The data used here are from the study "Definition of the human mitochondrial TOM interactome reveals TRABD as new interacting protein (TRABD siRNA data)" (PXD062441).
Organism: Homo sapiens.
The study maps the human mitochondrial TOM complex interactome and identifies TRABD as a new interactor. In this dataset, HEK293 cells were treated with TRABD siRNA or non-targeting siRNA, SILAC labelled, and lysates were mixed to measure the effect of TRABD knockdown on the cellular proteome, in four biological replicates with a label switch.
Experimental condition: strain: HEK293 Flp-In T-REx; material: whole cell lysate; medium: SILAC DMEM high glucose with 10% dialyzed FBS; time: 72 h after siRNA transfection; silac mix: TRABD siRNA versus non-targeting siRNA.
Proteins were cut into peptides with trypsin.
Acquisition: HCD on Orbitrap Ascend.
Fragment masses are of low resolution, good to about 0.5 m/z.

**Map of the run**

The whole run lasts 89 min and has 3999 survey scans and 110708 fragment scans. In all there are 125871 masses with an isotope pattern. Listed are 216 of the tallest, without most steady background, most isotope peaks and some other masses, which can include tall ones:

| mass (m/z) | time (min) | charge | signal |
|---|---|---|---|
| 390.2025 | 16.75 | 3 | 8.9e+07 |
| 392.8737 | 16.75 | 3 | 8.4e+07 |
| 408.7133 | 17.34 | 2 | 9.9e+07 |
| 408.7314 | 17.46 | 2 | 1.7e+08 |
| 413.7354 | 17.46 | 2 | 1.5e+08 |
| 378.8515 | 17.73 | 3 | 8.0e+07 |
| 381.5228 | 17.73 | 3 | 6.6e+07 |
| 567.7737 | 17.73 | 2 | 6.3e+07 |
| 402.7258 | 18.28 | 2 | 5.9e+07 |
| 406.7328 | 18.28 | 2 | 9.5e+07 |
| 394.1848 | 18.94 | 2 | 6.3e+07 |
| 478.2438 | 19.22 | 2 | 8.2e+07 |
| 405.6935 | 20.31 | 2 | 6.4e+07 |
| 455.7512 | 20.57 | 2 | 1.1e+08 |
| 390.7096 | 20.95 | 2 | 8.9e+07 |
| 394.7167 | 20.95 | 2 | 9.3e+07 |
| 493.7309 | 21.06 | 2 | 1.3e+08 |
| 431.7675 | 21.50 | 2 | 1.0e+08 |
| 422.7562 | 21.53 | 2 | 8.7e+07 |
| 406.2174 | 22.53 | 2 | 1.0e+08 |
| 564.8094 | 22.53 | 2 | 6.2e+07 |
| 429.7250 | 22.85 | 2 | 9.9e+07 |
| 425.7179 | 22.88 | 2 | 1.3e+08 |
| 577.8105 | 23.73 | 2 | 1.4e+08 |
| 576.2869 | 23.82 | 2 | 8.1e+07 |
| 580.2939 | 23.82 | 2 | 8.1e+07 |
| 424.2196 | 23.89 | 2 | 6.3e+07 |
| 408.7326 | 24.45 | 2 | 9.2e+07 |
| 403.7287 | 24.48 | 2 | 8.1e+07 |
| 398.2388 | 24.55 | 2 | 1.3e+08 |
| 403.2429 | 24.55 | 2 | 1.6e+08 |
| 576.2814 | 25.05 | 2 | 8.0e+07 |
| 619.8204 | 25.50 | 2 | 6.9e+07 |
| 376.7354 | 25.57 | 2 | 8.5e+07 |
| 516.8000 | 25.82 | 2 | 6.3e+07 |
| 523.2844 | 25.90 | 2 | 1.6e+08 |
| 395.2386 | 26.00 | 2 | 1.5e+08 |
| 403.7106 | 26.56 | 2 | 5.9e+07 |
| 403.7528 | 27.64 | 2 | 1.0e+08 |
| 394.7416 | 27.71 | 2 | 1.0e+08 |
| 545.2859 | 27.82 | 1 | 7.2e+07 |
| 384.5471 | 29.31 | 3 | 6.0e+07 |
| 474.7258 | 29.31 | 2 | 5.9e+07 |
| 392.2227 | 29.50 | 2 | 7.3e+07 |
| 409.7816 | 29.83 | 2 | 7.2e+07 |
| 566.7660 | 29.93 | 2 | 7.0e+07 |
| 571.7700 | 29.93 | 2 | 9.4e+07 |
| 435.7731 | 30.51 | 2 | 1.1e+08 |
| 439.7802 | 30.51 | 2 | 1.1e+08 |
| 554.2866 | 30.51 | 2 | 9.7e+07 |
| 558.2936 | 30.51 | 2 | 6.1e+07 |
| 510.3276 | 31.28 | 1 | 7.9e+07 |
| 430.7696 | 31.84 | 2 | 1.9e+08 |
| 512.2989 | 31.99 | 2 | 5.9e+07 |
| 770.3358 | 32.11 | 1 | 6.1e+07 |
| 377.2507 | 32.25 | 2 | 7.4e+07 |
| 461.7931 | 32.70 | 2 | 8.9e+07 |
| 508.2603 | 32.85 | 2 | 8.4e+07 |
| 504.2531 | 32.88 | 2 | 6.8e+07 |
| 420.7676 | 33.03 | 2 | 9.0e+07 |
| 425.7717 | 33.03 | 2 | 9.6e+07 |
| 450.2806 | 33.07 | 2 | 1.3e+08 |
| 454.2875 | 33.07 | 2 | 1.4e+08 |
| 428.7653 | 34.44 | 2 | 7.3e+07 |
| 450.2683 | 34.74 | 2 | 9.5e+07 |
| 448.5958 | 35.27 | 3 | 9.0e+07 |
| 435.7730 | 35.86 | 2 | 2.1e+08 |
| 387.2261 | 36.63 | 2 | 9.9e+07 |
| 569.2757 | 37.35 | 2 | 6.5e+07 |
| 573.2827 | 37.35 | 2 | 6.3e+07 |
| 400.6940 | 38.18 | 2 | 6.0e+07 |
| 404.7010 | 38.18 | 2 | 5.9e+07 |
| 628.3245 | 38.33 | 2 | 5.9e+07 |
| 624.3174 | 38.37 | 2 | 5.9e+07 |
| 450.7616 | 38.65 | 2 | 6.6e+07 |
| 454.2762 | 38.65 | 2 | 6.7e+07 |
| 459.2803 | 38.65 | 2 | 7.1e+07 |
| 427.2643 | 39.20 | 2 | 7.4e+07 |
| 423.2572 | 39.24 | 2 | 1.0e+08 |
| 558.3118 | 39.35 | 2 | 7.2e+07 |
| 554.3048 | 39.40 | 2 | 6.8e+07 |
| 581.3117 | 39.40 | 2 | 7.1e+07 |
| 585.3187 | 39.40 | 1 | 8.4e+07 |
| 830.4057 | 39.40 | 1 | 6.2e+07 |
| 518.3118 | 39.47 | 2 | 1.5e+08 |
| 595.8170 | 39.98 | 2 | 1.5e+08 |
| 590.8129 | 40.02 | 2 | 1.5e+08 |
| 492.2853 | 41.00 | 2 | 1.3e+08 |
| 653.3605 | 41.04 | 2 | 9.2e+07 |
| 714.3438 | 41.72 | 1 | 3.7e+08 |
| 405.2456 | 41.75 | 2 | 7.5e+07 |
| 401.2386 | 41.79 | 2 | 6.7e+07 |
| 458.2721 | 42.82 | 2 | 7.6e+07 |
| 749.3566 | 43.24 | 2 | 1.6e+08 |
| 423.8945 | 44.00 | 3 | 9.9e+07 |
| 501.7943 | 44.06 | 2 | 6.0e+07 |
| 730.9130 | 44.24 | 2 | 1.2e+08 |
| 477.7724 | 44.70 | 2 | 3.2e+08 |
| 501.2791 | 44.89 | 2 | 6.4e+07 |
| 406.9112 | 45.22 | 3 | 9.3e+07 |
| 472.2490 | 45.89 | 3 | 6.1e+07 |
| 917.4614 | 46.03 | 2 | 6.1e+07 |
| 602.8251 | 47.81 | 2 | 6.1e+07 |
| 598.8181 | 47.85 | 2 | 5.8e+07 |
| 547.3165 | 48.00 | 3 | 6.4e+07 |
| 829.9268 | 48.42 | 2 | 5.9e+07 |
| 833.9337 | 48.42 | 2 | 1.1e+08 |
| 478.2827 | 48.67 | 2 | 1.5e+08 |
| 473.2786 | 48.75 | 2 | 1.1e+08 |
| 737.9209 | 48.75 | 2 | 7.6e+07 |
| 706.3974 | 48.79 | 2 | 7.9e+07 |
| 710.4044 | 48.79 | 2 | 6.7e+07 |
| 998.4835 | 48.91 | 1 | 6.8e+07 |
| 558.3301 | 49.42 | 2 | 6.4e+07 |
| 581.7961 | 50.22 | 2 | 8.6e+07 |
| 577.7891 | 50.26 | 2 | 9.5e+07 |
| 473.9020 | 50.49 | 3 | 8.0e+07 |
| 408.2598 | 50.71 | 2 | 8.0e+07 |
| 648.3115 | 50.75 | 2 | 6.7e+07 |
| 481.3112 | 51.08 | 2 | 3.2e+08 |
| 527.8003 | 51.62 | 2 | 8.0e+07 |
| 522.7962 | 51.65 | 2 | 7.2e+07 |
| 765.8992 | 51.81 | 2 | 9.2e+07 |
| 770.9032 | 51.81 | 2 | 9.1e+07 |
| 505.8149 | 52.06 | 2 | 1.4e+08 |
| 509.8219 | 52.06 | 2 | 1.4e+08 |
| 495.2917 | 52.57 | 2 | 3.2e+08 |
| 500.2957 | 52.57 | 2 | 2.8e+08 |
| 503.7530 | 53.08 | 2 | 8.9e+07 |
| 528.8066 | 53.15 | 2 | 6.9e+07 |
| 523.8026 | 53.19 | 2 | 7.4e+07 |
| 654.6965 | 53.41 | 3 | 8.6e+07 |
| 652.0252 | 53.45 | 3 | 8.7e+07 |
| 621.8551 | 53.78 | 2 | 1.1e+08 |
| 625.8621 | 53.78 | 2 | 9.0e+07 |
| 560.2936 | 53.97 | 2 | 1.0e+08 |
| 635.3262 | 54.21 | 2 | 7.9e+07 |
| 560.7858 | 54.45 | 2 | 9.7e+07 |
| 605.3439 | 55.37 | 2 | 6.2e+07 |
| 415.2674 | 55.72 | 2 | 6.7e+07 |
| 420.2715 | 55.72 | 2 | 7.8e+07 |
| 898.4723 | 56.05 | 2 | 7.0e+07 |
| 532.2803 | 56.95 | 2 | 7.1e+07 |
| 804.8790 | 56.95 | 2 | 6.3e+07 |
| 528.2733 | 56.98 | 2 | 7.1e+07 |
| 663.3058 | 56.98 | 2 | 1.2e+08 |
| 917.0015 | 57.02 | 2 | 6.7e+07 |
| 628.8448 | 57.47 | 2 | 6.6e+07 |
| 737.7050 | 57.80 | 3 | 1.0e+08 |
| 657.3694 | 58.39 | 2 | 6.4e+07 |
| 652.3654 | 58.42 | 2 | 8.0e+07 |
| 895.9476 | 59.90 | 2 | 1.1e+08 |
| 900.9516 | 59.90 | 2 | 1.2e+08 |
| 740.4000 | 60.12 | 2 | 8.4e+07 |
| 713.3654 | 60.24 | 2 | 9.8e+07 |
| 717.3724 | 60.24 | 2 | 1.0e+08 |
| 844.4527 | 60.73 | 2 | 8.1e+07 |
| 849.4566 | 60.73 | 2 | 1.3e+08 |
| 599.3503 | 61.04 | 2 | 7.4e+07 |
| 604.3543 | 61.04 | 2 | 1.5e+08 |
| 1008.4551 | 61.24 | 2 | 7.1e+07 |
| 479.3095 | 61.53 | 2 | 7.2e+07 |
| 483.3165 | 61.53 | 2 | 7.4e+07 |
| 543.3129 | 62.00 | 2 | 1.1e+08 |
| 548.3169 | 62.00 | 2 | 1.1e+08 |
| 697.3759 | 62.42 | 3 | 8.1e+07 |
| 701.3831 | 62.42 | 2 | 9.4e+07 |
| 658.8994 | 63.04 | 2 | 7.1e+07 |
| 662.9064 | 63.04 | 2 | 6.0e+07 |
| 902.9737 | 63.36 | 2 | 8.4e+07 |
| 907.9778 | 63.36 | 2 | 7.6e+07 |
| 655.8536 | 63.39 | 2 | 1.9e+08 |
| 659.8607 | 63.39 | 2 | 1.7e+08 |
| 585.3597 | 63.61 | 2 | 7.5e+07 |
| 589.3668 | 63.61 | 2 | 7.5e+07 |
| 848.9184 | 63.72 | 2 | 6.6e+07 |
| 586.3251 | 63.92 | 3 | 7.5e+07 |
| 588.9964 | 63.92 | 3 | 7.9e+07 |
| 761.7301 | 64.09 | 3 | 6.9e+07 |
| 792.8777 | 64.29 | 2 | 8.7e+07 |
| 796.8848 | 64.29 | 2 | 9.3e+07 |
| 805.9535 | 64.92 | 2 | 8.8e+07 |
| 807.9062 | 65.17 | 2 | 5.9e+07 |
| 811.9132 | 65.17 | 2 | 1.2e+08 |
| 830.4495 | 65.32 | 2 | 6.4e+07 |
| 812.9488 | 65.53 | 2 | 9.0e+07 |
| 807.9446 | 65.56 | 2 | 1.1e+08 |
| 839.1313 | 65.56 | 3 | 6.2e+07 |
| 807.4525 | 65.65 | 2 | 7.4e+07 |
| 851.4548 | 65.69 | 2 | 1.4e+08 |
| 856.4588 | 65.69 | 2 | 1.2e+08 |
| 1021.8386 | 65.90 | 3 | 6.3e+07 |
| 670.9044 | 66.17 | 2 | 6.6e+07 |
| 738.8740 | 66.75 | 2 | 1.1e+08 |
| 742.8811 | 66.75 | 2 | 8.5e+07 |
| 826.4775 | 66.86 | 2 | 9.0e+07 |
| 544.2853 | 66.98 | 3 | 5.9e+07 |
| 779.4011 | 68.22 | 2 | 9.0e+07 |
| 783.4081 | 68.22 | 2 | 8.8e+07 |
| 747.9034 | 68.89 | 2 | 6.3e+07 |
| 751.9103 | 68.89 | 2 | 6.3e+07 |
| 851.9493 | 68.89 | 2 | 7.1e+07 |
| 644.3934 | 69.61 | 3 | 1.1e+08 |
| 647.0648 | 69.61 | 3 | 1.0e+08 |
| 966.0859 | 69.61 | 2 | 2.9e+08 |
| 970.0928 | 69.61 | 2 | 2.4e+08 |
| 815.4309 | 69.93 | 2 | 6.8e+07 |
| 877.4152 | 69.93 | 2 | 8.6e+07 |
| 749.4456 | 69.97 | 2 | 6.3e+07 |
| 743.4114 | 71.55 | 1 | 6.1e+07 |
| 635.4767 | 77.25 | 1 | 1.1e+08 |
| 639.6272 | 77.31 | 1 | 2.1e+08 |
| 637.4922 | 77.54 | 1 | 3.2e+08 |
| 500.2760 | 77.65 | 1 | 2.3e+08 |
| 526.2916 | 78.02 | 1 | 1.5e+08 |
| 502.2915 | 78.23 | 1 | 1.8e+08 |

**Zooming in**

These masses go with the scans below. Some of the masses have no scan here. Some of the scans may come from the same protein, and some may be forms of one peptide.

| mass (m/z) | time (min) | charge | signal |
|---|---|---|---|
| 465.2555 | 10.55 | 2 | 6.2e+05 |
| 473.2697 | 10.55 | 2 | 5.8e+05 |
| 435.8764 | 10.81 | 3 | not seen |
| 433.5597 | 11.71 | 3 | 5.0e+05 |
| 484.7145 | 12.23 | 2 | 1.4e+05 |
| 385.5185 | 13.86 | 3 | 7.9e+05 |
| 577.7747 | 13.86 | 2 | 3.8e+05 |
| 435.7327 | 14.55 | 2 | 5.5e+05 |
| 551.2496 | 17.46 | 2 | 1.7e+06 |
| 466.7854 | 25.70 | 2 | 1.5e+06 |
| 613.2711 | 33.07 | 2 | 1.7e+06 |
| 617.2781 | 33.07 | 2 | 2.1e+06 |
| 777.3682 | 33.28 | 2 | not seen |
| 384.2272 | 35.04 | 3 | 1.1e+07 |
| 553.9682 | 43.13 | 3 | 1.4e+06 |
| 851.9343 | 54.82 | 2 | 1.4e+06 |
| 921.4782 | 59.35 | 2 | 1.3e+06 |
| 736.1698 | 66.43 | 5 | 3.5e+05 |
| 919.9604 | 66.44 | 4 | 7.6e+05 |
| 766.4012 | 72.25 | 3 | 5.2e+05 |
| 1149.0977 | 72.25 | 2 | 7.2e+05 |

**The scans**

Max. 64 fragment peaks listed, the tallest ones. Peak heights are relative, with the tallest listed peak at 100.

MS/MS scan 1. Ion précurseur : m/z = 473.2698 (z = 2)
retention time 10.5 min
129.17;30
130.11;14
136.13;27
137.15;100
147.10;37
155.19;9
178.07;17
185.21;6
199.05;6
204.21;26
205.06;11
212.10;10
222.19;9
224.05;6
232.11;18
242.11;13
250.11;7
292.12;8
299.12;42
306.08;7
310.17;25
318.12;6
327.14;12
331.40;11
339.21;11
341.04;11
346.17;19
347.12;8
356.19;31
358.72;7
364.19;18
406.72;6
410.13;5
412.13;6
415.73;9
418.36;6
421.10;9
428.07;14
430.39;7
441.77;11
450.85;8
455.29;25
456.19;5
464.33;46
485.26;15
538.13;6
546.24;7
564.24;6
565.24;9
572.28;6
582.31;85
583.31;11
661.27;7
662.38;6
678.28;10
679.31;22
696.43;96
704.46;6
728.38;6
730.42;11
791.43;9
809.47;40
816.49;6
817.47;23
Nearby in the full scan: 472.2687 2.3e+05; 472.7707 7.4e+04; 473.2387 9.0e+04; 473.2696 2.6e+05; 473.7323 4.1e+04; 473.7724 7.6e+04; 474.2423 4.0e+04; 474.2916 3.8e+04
Peak annotations: {"155.19": "y1", "242.11": "y2", "356.19": "y3", "485.26": "y4", "582.31": "y5", "696.43": "y6", "809.47": "y7", "250.11": "b2", "364.19": "b3", "704.46": "b6", "791.43": "b7", "137.15": "y1-18", "339.21": "y3-17", "564.24": "y5-18", "565.24": "y5-17", "679.31": "y6-17", "232.11": "b2-18", "346.17": "b3-18", "572.28": "b5-18", "222.19": "a2", "464.33": "parent-18(2+)", "583.31": "y5+i"}
Potential peptides:
1. K[+8.0142]INPENSK[+8.0142] (firm, 99%)

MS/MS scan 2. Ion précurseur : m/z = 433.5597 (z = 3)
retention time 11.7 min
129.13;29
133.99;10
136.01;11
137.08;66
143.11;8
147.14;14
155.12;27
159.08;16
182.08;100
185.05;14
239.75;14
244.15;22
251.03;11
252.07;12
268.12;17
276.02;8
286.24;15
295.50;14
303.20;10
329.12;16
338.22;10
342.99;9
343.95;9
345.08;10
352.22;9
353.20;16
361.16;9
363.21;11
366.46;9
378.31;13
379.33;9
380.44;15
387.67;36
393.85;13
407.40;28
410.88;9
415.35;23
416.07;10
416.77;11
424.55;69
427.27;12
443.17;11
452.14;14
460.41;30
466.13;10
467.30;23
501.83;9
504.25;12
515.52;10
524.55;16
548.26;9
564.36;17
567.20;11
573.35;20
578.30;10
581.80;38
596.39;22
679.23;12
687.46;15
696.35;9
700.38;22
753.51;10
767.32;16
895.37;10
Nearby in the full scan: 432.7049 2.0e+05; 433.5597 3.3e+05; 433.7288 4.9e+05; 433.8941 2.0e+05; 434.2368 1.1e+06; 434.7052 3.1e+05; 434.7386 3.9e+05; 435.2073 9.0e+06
Peak annotations: {"155.12": "y1", "268.12": "y2", "467.30": "y4", "596.39": "y5", "424.55": "y7(2+)", "524.55": "y9(2+)", "581.80": "y10(2+)", "252.07": "b2", "352.22": "b6(2+)", "416.77": "b7(2+)", "137.08": "y1-18", "452.14": "b4 or b8(2+)"}
Potential peptides:
1. K[+8.0142]DAENHEAQLK[+8.0142] (firm, 99%)

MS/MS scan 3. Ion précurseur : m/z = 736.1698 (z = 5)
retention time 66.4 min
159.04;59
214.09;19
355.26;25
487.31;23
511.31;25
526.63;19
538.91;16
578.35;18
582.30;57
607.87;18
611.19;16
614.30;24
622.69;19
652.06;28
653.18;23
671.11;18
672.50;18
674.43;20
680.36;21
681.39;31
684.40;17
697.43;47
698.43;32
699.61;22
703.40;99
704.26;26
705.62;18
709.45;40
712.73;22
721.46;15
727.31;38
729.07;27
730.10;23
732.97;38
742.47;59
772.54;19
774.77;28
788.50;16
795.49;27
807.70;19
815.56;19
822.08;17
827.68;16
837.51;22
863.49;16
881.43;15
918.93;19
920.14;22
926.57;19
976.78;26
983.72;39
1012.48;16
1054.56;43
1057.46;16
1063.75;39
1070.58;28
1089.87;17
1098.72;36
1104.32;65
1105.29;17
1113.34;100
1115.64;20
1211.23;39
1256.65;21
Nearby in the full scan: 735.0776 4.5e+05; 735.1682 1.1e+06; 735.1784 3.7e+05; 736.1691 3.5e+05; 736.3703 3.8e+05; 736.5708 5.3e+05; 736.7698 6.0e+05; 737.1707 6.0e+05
Peak annotations: {"355.26": "y3", "511.31": "y5", "582.30": "y6", "681.39": "y7", "795.49": "y8", "926.57": "y9", "983.72": "y10", "1070.58": "y11", "1256.65": "y12", "863.49": "y17(2+)", "672.50": "b12(2+)", "729.07": "b13(2+)", "822.08": "b15(2+)", "918.93": "b17(2+)", "976.78": "b18(2+)", "1063.75": "b20(2+)", "709.45": "b20(3+)", "1113.34": "b21(2+)", "742.47": "b21(3+)", "1211.23": "b23(2+)", "1054.56": "b20-18(2+)", "1104.32": "b21-18(2+)", "159.04": "imm. W"}
Potential peptides:
1. LGVHPLSC[+57.0215]HGWVLGEHGDSSVPVWSGMNVAGVSLK[+8.0142] (firm, 99%)

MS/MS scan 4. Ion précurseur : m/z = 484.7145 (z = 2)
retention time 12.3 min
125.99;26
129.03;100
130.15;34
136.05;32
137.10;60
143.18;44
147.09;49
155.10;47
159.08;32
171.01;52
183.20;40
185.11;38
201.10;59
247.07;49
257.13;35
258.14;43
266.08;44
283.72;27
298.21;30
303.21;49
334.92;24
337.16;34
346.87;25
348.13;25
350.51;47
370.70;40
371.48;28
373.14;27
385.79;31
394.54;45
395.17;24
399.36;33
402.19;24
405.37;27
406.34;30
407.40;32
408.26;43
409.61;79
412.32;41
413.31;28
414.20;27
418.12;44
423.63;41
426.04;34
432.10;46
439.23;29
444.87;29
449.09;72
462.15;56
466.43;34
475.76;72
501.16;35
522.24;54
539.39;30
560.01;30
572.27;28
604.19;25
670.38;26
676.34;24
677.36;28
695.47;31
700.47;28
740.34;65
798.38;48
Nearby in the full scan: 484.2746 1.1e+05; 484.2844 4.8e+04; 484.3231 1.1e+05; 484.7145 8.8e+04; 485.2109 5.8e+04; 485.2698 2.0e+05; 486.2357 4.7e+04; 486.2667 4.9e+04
Peak annotations: {"155.10": "y1", "407.40": "y3", "522.24": "y4", "740.34": "y6", "370.70": "y6(2+)", "677.36": "b6", "137.10": "y1-18", "298.21": "b3-18", "201.10": "a2", "475.76": "parent-18(2+)"}
Potential peptides:
1. EVSMDDHK[+8.0142] (fair, 70%)

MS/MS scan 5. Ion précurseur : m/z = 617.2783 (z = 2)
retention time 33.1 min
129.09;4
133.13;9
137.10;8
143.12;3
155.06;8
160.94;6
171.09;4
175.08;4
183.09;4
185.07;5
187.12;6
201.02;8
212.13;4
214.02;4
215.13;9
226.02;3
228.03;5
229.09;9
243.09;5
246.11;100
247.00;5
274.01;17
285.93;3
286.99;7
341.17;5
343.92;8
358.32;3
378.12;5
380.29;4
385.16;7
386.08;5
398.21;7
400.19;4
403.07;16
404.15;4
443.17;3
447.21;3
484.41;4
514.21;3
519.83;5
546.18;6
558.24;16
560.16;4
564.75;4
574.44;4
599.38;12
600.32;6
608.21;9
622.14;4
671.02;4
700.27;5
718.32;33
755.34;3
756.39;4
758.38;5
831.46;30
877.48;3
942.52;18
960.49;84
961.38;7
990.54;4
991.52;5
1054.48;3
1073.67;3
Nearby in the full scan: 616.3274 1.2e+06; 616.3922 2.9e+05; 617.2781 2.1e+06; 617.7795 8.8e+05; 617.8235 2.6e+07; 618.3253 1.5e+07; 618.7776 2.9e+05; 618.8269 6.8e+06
Peak annotations: {"155.06": "y1", "341.17": "y3", "398.21": "y4", "558.24": "y5", "718.32": "y6", "831.46": "y7", "960.49": "y8", "274.01": "b2", "403.07": "b3", "137.10": "y1-18", "380.29": "y4-18", "700.27": "y6-18", "942.52": "y8-18", "385.16": "b3-18", "133.13": "a1", "246.11": "a2", "608.21": "parent-18(2+)", "404.15": "b3+i", "961.38": "y8+i"}
Potential peptides:
1. C[+57.0215]IELC[+57.0215]C[+57.0215]GSVK[+8.0142] (firm, 99%)

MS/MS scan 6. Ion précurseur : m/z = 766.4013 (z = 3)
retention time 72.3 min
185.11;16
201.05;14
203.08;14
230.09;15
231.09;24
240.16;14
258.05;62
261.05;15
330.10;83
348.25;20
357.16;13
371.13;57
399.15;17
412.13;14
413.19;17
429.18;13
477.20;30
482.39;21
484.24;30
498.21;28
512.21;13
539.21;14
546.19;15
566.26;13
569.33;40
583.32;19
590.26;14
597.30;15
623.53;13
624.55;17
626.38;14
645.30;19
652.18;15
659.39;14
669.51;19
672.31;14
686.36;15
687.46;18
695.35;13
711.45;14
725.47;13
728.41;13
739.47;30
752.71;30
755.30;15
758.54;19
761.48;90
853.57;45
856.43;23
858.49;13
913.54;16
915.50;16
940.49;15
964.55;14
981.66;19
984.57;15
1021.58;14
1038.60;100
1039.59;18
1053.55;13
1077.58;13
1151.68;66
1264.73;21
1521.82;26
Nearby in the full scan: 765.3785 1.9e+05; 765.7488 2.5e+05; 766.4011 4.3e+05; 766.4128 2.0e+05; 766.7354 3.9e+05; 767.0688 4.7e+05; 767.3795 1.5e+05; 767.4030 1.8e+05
Peak annotations: {"482.39": "y4", "569.33": "y5", "739.47": "y7", "853.57": "y8", "981.66": "y9", "1038.60": "y10", "1151.68": "y11", "1264.73": "y12", "1521.82": "y14", "761.48": "y14(2+)", "984.57": "y18(2+)", "231.09": "b2", "330.10": "b3", "477.20": "b4", "590.26": "b5", "964.55": "y9-17", "1021.58": "y10-17", "203.08": "a2", "1039.59": "y10+i"}
Potential peptides:
1. DDVFLSVPC[+57.0215]ILGQNGISDLVK[+8.0142] (firm, 99%)

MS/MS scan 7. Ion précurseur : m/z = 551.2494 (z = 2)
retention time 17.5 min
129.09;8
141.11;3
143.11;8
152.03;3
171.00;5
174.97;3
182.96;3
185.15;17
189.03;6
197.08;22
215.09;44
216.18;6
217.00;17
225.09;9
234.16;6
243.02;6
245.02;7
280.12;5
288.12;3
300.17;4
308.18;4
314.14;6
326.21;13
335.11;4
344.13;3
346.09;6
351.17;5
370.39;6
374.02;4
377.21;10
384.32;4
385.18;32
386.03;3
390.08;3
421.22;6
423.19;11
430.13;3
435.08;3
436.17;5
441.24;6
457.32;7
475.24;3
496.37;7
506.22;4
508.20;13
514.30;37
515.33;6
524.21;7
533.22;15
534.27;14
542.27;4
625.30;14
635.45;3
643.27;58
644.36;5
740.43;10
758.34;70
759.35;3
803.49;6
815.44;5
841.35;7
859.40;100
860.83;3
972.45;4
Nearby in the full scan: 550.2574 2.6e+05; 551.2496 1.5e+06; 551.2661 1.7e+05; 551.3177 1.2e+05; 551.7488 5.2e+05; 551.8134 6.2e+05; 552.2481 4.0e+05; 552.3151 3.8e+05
Peak annotations: {"185.15": "y1", "314.14": "y2", "385.18": "y3", "514.30": "y4", "643.27": "y5", "758.34": "y6", "859.40": "y7", "972.45": "y8", "344.13": "b3", "625.30": "y5-18", "841.35": "y7-18", "225.09": "b2-18", "326.21": "b3-18", "441.24": "b4-18", "215.09": "a2", "542.27": "parent-18(2+)", "386.03": "y3+i", "515.33": "y4+i", "644.36": "y5+i", "759.35": "y6+i"}
Potential peptides:
1. ELTDEEAER[+10.0083] (firm, 99%)

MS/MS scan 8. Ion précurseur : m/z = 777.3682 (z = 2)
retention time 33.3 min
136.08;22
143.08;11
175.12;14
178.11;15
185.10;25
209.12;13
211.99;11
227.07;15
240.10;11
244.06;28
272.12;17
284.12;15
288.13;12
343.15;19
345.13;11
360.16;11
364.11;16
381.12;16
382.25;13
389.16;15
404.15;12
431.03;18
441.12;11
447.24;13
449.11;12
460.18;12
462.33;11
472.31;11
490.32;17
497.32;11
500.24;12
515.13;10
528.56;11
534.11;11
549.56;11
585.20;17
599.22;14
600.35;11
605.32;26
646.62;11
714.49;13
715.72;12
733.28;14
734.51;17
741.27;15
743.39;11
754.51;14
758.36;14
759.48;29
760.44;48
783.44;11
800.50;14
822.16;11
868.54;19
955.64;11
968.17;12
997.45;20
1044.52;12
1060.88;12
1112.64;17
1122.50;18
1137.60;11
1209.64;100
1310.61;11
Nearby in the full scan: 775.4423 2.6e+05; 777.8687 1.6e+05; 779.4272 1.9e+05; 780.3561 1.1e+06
Peak annotations: {"185.10": "y1", "284.12": "y2", "754.51": "y6", "868.54": "y7", "997.45": "y8", "1112.64": "y9", "1209.64": "y10", "605.32": "y10(2+)", "1310.61": "y11", "244.06": "b2", "345.13": "b3", "227.07": "b2-17"}
Potential peptides:
1. DQTPDENEEVIVR[+10.0083] (firm, 99%)

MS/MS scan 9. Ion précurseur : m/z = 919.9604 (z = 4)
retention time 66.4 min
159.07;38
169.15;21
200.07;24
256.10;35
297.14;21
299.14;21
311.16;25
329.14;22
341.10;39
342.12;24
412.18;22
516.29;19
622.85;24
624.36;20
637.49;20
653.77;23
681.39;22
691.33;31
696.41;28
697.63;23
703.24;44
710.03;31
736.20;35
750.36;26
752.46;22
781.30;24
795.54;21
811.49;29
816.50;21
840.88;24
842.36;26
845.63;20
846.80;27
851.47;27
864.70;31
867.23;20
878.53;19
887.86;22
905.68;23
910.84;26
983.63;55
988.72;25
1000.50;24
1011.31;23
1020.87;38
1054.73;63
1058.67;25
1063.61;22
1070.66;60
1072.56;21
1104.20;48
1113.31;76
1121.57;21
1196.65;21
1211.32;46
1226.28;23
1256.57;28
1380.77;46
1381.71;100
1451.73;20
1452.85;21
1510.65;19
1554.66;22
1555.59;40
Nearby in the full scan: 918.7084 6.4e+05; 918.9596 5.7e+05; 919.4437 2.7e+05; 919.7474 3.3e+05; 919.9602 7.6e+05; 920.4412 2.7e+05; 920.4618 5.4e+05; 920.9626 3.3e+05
Same neutral mass as scan 3, at another charge and at about the same time. Recurring here: scan 3's b20(2+), b21(2+), b23(2+), y7, y8, y10, y11 and y12.
Peak annotations: {"256.10": "y5(2+)", "681.39": "y7", "795.54": "y8", "983.63": "y10", "1070.66": "y11", "1256.57": "y12", "1452.85": "y14", "1020.87": "y29(3+)", "864.70": "b8", "1058.67": "b10", "622.85": "b11(2+)", "1063.61": "b20(2+)", "1113.31": "b21(2+)", "1211.32": "b23(2+)", "1011.31": "b19-18(2+)", "1054.73": "b20-18(2+)", "1104.20": "b21-18(2+)", "159.07": "imm. W"}
Potential peptides:
1. LGVHPLSC[+57.0215]HGWVLGEHGDSSVPVWSGMNVAGVSLK[+8.0142] (good, 90%)

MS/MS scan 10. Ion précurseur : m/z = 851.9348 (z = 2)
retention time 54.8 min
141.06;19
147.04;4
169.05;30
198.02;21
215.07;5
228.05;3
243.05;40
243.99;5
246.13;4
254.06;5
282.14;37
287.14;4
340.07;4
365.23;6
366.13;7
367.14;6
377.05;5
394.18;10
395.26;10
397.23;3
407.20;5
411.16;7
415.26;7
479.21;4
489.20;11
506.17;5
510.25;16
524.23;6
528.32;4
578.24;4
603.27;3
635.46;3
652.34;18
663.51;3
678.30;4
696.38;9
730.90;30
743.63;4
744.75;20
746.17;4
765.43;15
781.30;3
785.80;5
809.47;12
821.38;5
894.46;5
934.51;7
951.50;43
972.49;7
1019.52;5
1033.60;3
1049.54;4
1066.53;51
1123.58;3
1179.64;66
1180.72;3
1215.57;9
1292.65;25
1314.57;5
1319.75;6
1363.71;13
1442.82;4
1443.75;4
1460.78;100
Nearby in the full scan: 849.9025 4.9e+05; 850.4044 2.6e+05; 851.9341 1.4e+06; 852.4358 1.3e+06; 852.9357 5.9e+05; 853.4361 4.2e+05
Peak annotations: {"147.04": "y1", "246.13": "y2", "489.20": "y4", "652.34": "y5", "765.43": "y6", "894.46": "y7", "951.50": "y8", "1066.53": "y9", "1179.64": "y10", "1292.65": "y11", "1363.71": "y12", "1460.78": "y13", "730.90": "y13(2+)", "243.05": "b2", "340.07": "b3", "411.16": "b4", "524.23": "b5", "809.47": "b8", "934.51": "y8-17", "1049.54": "y9-17", "1442.82": "y13-18", "1443.75": "y13-17", "394.18": "b4-17", "506.17": "b5-18", "1033.60": "b10-18", "215.07": "a2", "1180.72": "y10+i"}
Potential peptides:
1. [+57.0215]-GQPAIIDGELYNEVK (tentative, 60%)

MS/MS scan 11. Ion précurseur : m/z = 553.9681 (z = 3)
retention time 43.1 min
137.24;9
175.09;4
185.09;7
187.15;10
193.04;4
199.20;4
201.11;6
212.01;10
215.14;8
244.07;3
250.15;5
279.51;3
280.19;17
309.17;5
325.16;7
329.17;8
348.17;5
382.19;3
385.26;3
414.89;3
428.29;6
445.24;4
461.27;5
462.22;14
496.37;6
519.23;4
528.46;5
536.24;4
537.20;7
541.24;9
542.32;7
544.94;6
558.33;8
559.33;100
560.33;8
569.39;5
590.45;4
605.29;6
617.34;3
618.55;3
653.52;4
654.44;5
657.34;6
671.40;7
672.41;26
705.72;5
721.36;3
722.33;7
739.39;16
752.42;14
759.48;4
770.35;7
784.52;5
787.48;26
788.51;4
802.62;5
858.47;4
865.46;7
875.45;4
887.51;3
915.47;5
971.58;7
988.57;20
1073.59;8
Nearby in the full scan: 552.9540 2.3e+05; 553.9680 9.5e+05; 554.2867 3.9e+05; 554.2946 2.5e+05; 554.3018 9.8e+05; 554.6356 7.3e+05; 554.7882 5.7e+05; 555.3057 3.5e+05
Peak annotations: {"185.09": "y1", "348.17": "y2", "462.22": "y3", "559.33": "y4", "280.19": "y4(2+)", "672.41": "y5", "787.48": "y6", "858.47": "y7", "915.47": "y8", "250.15": "b2", "461.27": "b4", "802.62": "b8", "988.57": "b10", "445.24": "y3-17", "541.24": "y4-18", "654.44": "y5-18", "784.52": "b8-18", "971.58": "b10-17", "560.33": "y4+i", "788.51": "y6+i"}
Potential peptides:
1. LK[+8.0142]PNLGNGADLPNYR[+10.0083] (firm, 99%)

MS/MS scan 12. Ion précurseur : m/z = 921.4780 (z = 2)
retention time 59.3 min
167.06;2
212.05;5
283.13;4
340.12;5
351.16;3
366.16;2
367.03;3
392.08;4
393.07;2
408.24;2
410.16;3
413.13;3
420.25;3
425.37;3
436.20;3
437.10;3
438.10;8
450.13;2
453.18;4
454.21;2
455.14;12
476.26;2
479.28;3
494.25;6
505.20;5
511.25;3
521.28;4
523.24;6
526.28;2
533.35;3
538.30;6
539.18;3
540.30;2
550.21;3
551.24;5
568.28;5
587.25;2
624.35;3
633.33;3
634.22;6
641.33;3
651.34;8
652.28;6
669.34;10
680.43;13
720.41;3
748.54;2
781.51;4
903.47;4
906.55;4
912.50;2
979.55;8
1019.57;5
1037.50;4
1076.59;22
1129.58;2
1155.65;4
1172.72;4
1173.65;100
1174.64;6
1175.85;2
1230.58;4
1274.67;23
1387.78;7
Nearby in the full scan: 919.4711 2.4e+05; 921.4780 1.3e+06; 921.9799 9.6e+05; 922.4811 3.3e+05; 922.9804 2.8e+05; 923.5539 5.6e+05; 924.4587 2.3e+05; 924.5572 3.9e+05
Peak annotations: {"680.43": "y5", "781.51": "y6", "979.55": "y8", "1076.59": "y9", "1173.65": "y10", "1274.67": "y11", "1387.78": "y12", "455.14": "b5", "568.28": "b6", "669.34": "b7", "436.20": "y3-18", "1155.65": "y10-18", "366.16": "b4-18", "438.10": "b5-17", "550.21": "b6-18", "551.24": "b6-17", "651.34": "b7-18", "641.33": "a7", "912.50": "parent-18(2+)", "1174.64": "y10+i"}
Potential peptides:
1. DGPNALTPPPTTPEWIK[+8.0142] (firm, 99%)

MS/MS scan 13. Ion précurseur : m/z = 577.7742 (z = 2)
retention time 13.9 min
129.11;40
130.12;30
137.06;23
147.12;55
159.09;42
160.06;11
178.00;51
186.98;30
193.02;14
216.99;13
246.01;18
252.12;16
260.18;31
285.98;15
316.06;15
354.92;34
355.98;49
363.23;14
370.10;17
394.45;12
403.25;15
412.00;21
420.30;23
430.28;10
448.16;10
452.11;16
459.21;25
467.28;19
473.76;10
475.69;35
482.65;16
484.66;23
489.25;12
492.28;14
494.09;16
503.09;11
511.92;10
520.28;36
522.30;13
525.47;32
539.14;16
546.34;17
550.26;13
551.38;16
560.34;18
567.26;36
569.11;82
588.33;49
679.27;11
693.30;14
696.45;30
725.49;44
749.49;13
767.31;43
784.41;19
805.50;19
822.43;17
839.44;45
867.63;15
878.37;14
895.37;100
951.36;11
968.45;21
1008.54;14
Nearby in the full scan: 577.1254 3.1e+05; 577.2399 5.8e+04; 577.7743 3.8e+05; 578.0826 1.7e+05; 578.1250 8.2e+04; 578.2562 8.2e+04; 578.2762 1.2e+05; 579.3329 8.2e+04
Peak annotations: {"147.12": "y1", "260.18": "y2", "459.21": "y4", "588.33": "y5", "725.49": "y6", "363.23": "y6(2+)", "839.44": "y7", "420.30": "y7(2+)", "968.45": "y8", "520.28": "y9(2+)", "186.98": "b2", "316.06": "b3", "430.28": "b4", "567.26": "b5", "767.31": "b7", "895.37": "b8", "1008.54": "b9", "129.11": "y1-18", "822.43": "y7-17", "550.26": "b5-17", "679.27": "b6-17", "878.37": "b8-17", "159.09": "a2", "569.11": "parent-18(2+)"}
Potential peptides:
1. DAENHEAQLK (firm, 99%)

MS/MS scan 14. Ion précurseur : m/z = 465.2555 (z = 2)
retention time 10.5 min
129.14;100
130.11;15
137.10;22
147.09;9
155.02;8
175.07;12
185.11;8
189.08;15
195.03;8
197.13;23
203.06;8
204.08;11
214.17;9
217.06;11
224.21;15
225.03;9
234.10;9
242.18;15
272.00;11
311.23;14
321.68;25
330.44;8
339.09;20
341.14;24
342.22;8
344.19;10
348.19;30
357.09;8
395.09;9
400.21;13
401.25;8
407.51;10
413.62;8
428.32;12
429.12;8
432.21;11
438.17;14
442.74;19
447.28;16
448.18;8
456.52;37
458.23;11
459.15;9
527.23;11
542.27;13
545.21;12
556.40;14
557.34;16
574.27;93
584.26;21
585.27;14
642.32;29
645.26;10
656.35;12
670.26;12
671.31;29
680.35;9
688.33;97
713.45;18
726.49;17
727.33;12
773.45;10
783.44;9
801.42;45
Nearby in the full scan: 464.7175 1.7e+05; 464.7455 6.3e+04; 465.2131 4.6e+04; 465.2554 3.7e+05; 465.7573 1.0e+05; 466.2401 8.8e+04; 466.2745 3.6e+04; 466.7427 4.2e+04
Peak annotations: {"147.09": "y1", "234.10": "y2", "348.19": "y3", "574.27": "y5", "688.33": "y6", "801.42": "y7", "242.18": "b2", "783.44": "b7", "129.14": "y1-18", "671.31": "y6-17", "224.21": "b2-18", "214.17": "a2", "456.52": "parent-18(2+)"}
Potential peptides:
1. KINPENSK (firm, 99%)

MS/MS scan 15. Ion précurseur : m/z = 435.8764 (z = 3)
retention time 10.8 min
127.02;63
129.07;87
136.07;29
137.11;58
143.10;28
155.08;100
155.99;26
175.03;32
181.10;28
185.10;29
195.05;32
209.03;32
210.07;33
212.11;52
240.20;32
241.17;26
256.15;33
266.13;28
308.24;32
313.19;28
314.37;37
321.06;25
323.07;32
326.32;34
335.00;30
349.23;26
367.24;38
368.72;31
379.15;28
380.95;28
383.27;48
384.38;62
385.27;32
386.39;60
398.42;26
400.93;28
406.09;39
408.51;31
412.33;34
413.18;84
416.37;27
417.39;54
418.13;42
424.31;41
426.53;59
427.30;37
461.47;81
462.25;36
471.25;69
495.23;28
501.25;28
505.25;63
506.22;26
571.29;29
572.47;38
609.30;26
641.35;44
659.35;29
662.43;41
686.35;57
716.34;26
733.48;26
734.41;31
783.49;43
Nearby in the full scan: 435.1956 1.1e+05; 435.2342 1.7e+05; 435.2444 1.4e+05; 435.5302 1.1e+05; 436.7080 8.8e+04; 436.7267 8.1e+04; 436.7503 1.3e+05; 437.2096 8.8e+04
Peak annotations: {"185.10": "y1", "256.15": "y2", "384.38": "y3", "471.25": "y4", "572.47": "y5", "686.35": "y7", "783.49": "y8", "734.41": "b8", "418.13": "b9(2+)", "659.35": "b7-18", "716.34": "b8-18", "495.23": "a5"}
Potential peptides:
1. EQGHAPGGTSQAR[+10.0083] (firm, 99%)

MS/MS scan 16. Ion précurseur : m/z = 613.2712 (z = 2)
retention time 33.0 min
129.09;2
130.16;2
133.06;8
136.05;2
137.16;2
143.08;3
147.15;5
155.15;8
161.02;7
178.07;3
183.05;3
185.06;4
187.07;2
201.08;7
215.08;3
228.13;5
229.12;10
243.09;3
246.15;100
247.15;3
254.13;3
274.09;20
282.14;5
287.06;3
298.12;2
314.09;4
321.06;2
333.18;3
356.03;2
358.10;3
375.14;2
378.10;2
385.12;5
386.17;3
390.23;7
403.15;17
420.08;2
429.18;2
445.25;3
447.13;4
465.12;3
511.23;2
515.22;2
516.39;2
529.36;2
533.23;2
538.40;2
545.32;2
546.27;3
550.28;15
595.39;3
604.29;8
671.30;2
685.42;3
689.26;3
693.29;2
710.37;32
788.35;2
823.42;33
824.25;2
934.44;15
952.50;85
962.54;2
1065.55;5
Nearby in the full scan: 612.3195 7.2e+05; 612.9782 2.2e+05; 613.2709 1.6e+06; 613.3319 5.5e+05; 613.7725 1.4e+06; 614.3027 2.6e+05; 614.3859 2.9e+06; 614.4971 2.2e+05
Compared with scan 5, this peptide measures about 8.01 Da lighter. Recurring here: scan 5's b2 and b3. Shifted by that mass: that scan's y1 to 147.15, y3 to 333.18, y4 to 390.23, y5 to 550.28, y6 to 710.37.
Peak annotations: {"147.15": "y1", "333.18": "y3", "390.23": "y4", "550.28": "y5", "710.37": "y6", "823.42": "y7", "952.50": "y8", "1065.55": "y9", "274.09": "b2", "403.15": "b3", "516.39": "b4", "129.09": "y1-18", "228.13": "y2-18", "229.12": "y2-17", "693.29": "y6-17", "934.44": "y8-18", "385.12": "b3-18", "133.06": "a1", "375.14": "a3", "246.15": "a2 or y2", "604.29": "parent-18(2+)", "824.25": "y7+i"}
Potential peptides:
1. C[+57.0215]IELC[+57.0215]C[+57.0215]GSVK (firm, 99%)

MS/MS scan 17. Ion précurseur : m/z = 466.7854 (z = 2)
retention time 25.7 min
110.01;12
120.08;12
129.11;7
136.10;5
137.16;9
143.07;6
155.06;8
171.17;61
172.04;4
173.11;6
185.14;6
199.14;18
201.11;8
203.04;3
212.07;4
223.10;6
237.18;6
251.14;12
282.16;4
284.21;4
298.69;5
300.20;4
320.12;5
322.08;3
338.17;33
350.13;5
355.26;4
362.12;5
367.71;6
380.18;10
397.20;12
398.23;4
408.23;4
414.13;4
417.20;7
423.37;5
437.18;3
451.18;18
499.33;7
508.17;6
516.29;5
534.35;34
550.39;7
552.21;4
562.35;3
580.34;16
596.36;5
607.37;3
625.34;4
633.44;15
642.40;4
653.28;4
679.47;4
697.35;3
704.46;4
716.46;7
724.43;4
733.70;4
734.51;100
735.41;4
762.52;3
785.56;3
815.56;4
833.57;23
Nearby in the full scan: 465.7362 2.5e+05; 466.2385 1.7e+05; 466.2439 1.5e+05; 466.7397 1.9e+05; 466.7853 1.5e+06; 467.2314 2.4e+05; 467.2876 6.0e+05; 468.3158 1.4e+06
Peak annotations: {"155.06": "y1", "284.21": "y2", "397.20": "y3", "534.35": "y4", "633.44": "y5", "734.51": "y6", "833.57": "y7", "199.14": "b2", "300.20": "b3", "137.16": "y1-18", "380.18": "y3-17", "516.29": "y4-18", "716.46": "y6-18", "815.56": "y7-18", "282.16": "b3-18", "171.17": "a2", "110.01": "imm. H", "398.23": "y3+i", "735.41": "y6+i"}
Potential peptides:
1. VVTVHLEK[+8.0142] (firm, 99%)

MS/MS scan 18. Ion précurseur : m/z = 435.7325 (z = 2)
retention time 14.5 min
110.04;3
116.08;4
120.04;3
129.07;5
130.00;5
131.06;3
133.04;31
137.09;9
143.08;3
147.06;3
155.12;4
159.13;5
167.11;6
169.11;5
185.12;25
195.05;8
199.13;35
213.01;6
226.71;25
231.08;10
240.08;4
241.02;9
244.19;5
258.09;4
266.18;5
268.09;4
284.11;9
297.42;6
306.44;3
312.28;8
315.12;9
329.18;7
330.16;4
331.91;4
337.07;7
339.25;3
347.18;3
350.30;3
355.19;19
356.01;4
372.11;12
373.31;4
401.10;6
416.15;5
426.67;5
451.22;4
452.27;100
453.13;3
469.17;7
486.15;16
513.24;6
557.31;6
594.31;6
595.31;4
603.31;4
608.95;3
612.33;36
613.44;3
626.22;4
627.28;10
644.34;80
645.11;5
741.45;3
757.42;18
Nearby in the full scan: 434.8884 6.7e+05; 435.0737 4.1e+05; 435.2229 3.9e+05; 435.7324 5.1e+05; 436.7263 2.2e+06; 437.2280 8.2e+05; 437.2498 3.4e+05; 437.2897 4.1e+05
Peak annotations: {"155.12": "y1", "315.12": "y2", "372.11": "y3", "486.15": "y4", "557.31": "y5", "644.34": "y6", "757.42": "y7", "137.09": "y1-18", "355.19": "y3-17", "469.17": "y4-17", "626.22": "y6-18", "627.28": "y6-17", "199.13": "a2", "356.01": "y3-17+i", "373.31": "y3+i"}
Potential peptides:
1. IISANGC[+57.0215]K[+8.0142] (firm, 99%)

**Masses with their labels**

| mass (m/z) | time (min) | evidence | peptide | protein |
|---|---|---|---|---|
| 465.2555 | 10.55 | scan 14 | KINPENSK | NUDC |
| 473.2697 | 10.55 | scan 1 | K[+8.0142]INPENSK[+8.0142] | NUDC |
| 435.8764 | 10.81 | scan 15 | EQGHAPGGTSQAR[+10.0083] | IGF2BP2 |
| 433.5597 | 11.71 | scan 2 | K[+8.0142]DAENHEAQLK[+8.0142] | NUDC |
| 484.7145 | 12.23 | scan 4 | EVSMDDHK[+8.0142] (uncertain) | ATP1A1, if the peptide is right |
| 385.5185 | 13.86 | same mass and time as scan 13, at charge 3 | DAENHEAQLK | NUDC |
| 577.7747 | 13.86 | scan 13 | DAENHEAQLK | NUDC |
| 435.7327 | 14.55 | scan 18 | IISANGC[+57.0215]K[+8.0142] | ATP1A1 |
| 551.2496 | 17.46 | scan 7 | ELTDEEAER[+10.0083] | NUDC |
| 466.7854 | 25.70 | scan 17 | VVTVHLEK[+8.0142] | NUDC |
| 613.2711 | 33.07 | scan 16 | C[+57.0215]IELC[+57.0215]C[+57.0215]GSVK | ATP1A1 |
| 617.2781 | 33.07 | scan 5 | C[+57.0215]IELC[+57.0215]C[+57.0215]GSVK[+8.0142] | ATP1A1 |
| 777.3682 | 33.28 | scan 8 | DQTPDENEEVIVR[+10.0083] | IGF2BP2 |
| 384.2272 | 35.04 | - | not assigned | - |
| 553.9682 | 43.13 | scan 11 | LK[+8.0142]PNLGNGADLPNYR[+10.0083] | NUDC |
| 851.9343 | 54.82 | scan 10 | [+57.0215]-GQPAIIDGELYNEVK (uncertain) | NUDC, if the peptide is right |
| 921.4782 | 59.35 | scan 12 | DGPNALTPPPTTPEWIK[+8.0142] | ATP1A1 |
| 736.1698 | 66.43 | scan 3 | LGVHPLSC[+57.0215]HGWVLGEHGDSSVPVWSGMNVAGVSLK[+8.0142] | LDHA |
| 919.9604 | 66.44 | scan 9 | LGVHPLSC[+57.0215]HGWVLGEHGDSSVPVWSGMNVAGVSLK[+8.0142] | LDHA |
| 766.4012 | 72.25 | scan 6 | DDVFLSVPC[+57.0215]ILGQNGISDLVK[+8.0142] | LDHA |
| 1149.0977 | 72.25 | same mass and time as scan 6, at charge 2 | DDVFLSVPC[+57.0215]ILGQNGISDLVK[+8.0142] | LDHA |

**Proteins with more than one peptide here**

- Scans 1, 2, 7, 11, 13, 14 and 17: 6 peptides of Nuclear migration protein nudC (NUDC, Q9Y266). These scans cover residues 106-114, 123-133, 159-173, 240-247 and 268-275 of its 331 residues. Scan 10 may belong here too.
- Scans 3, 6 and 9: 2 peptides of L-lactate dehydrogenase A chain (LDHA, P00338). These scans cover residues 178-212 and 285-305 of its 332 residues.
- Scans 5, 12, 16 and 18: 3 peptides of Sodium/potassium-transporting ATPase subunit alpha-1 (ATP1A1, P05023). These scans cover residues 75-91, 205-212 and 459-468 of its 1023 residues. Scan 4 may belong here too.
- Scans 8 and 15: 2 peptides of Insulin-like growth factor 2 mRNA-binding protein 2 (IGF2BP2, Q9Y6M1). These scans cover residues 178-190 and 548-560 of its 599 residues.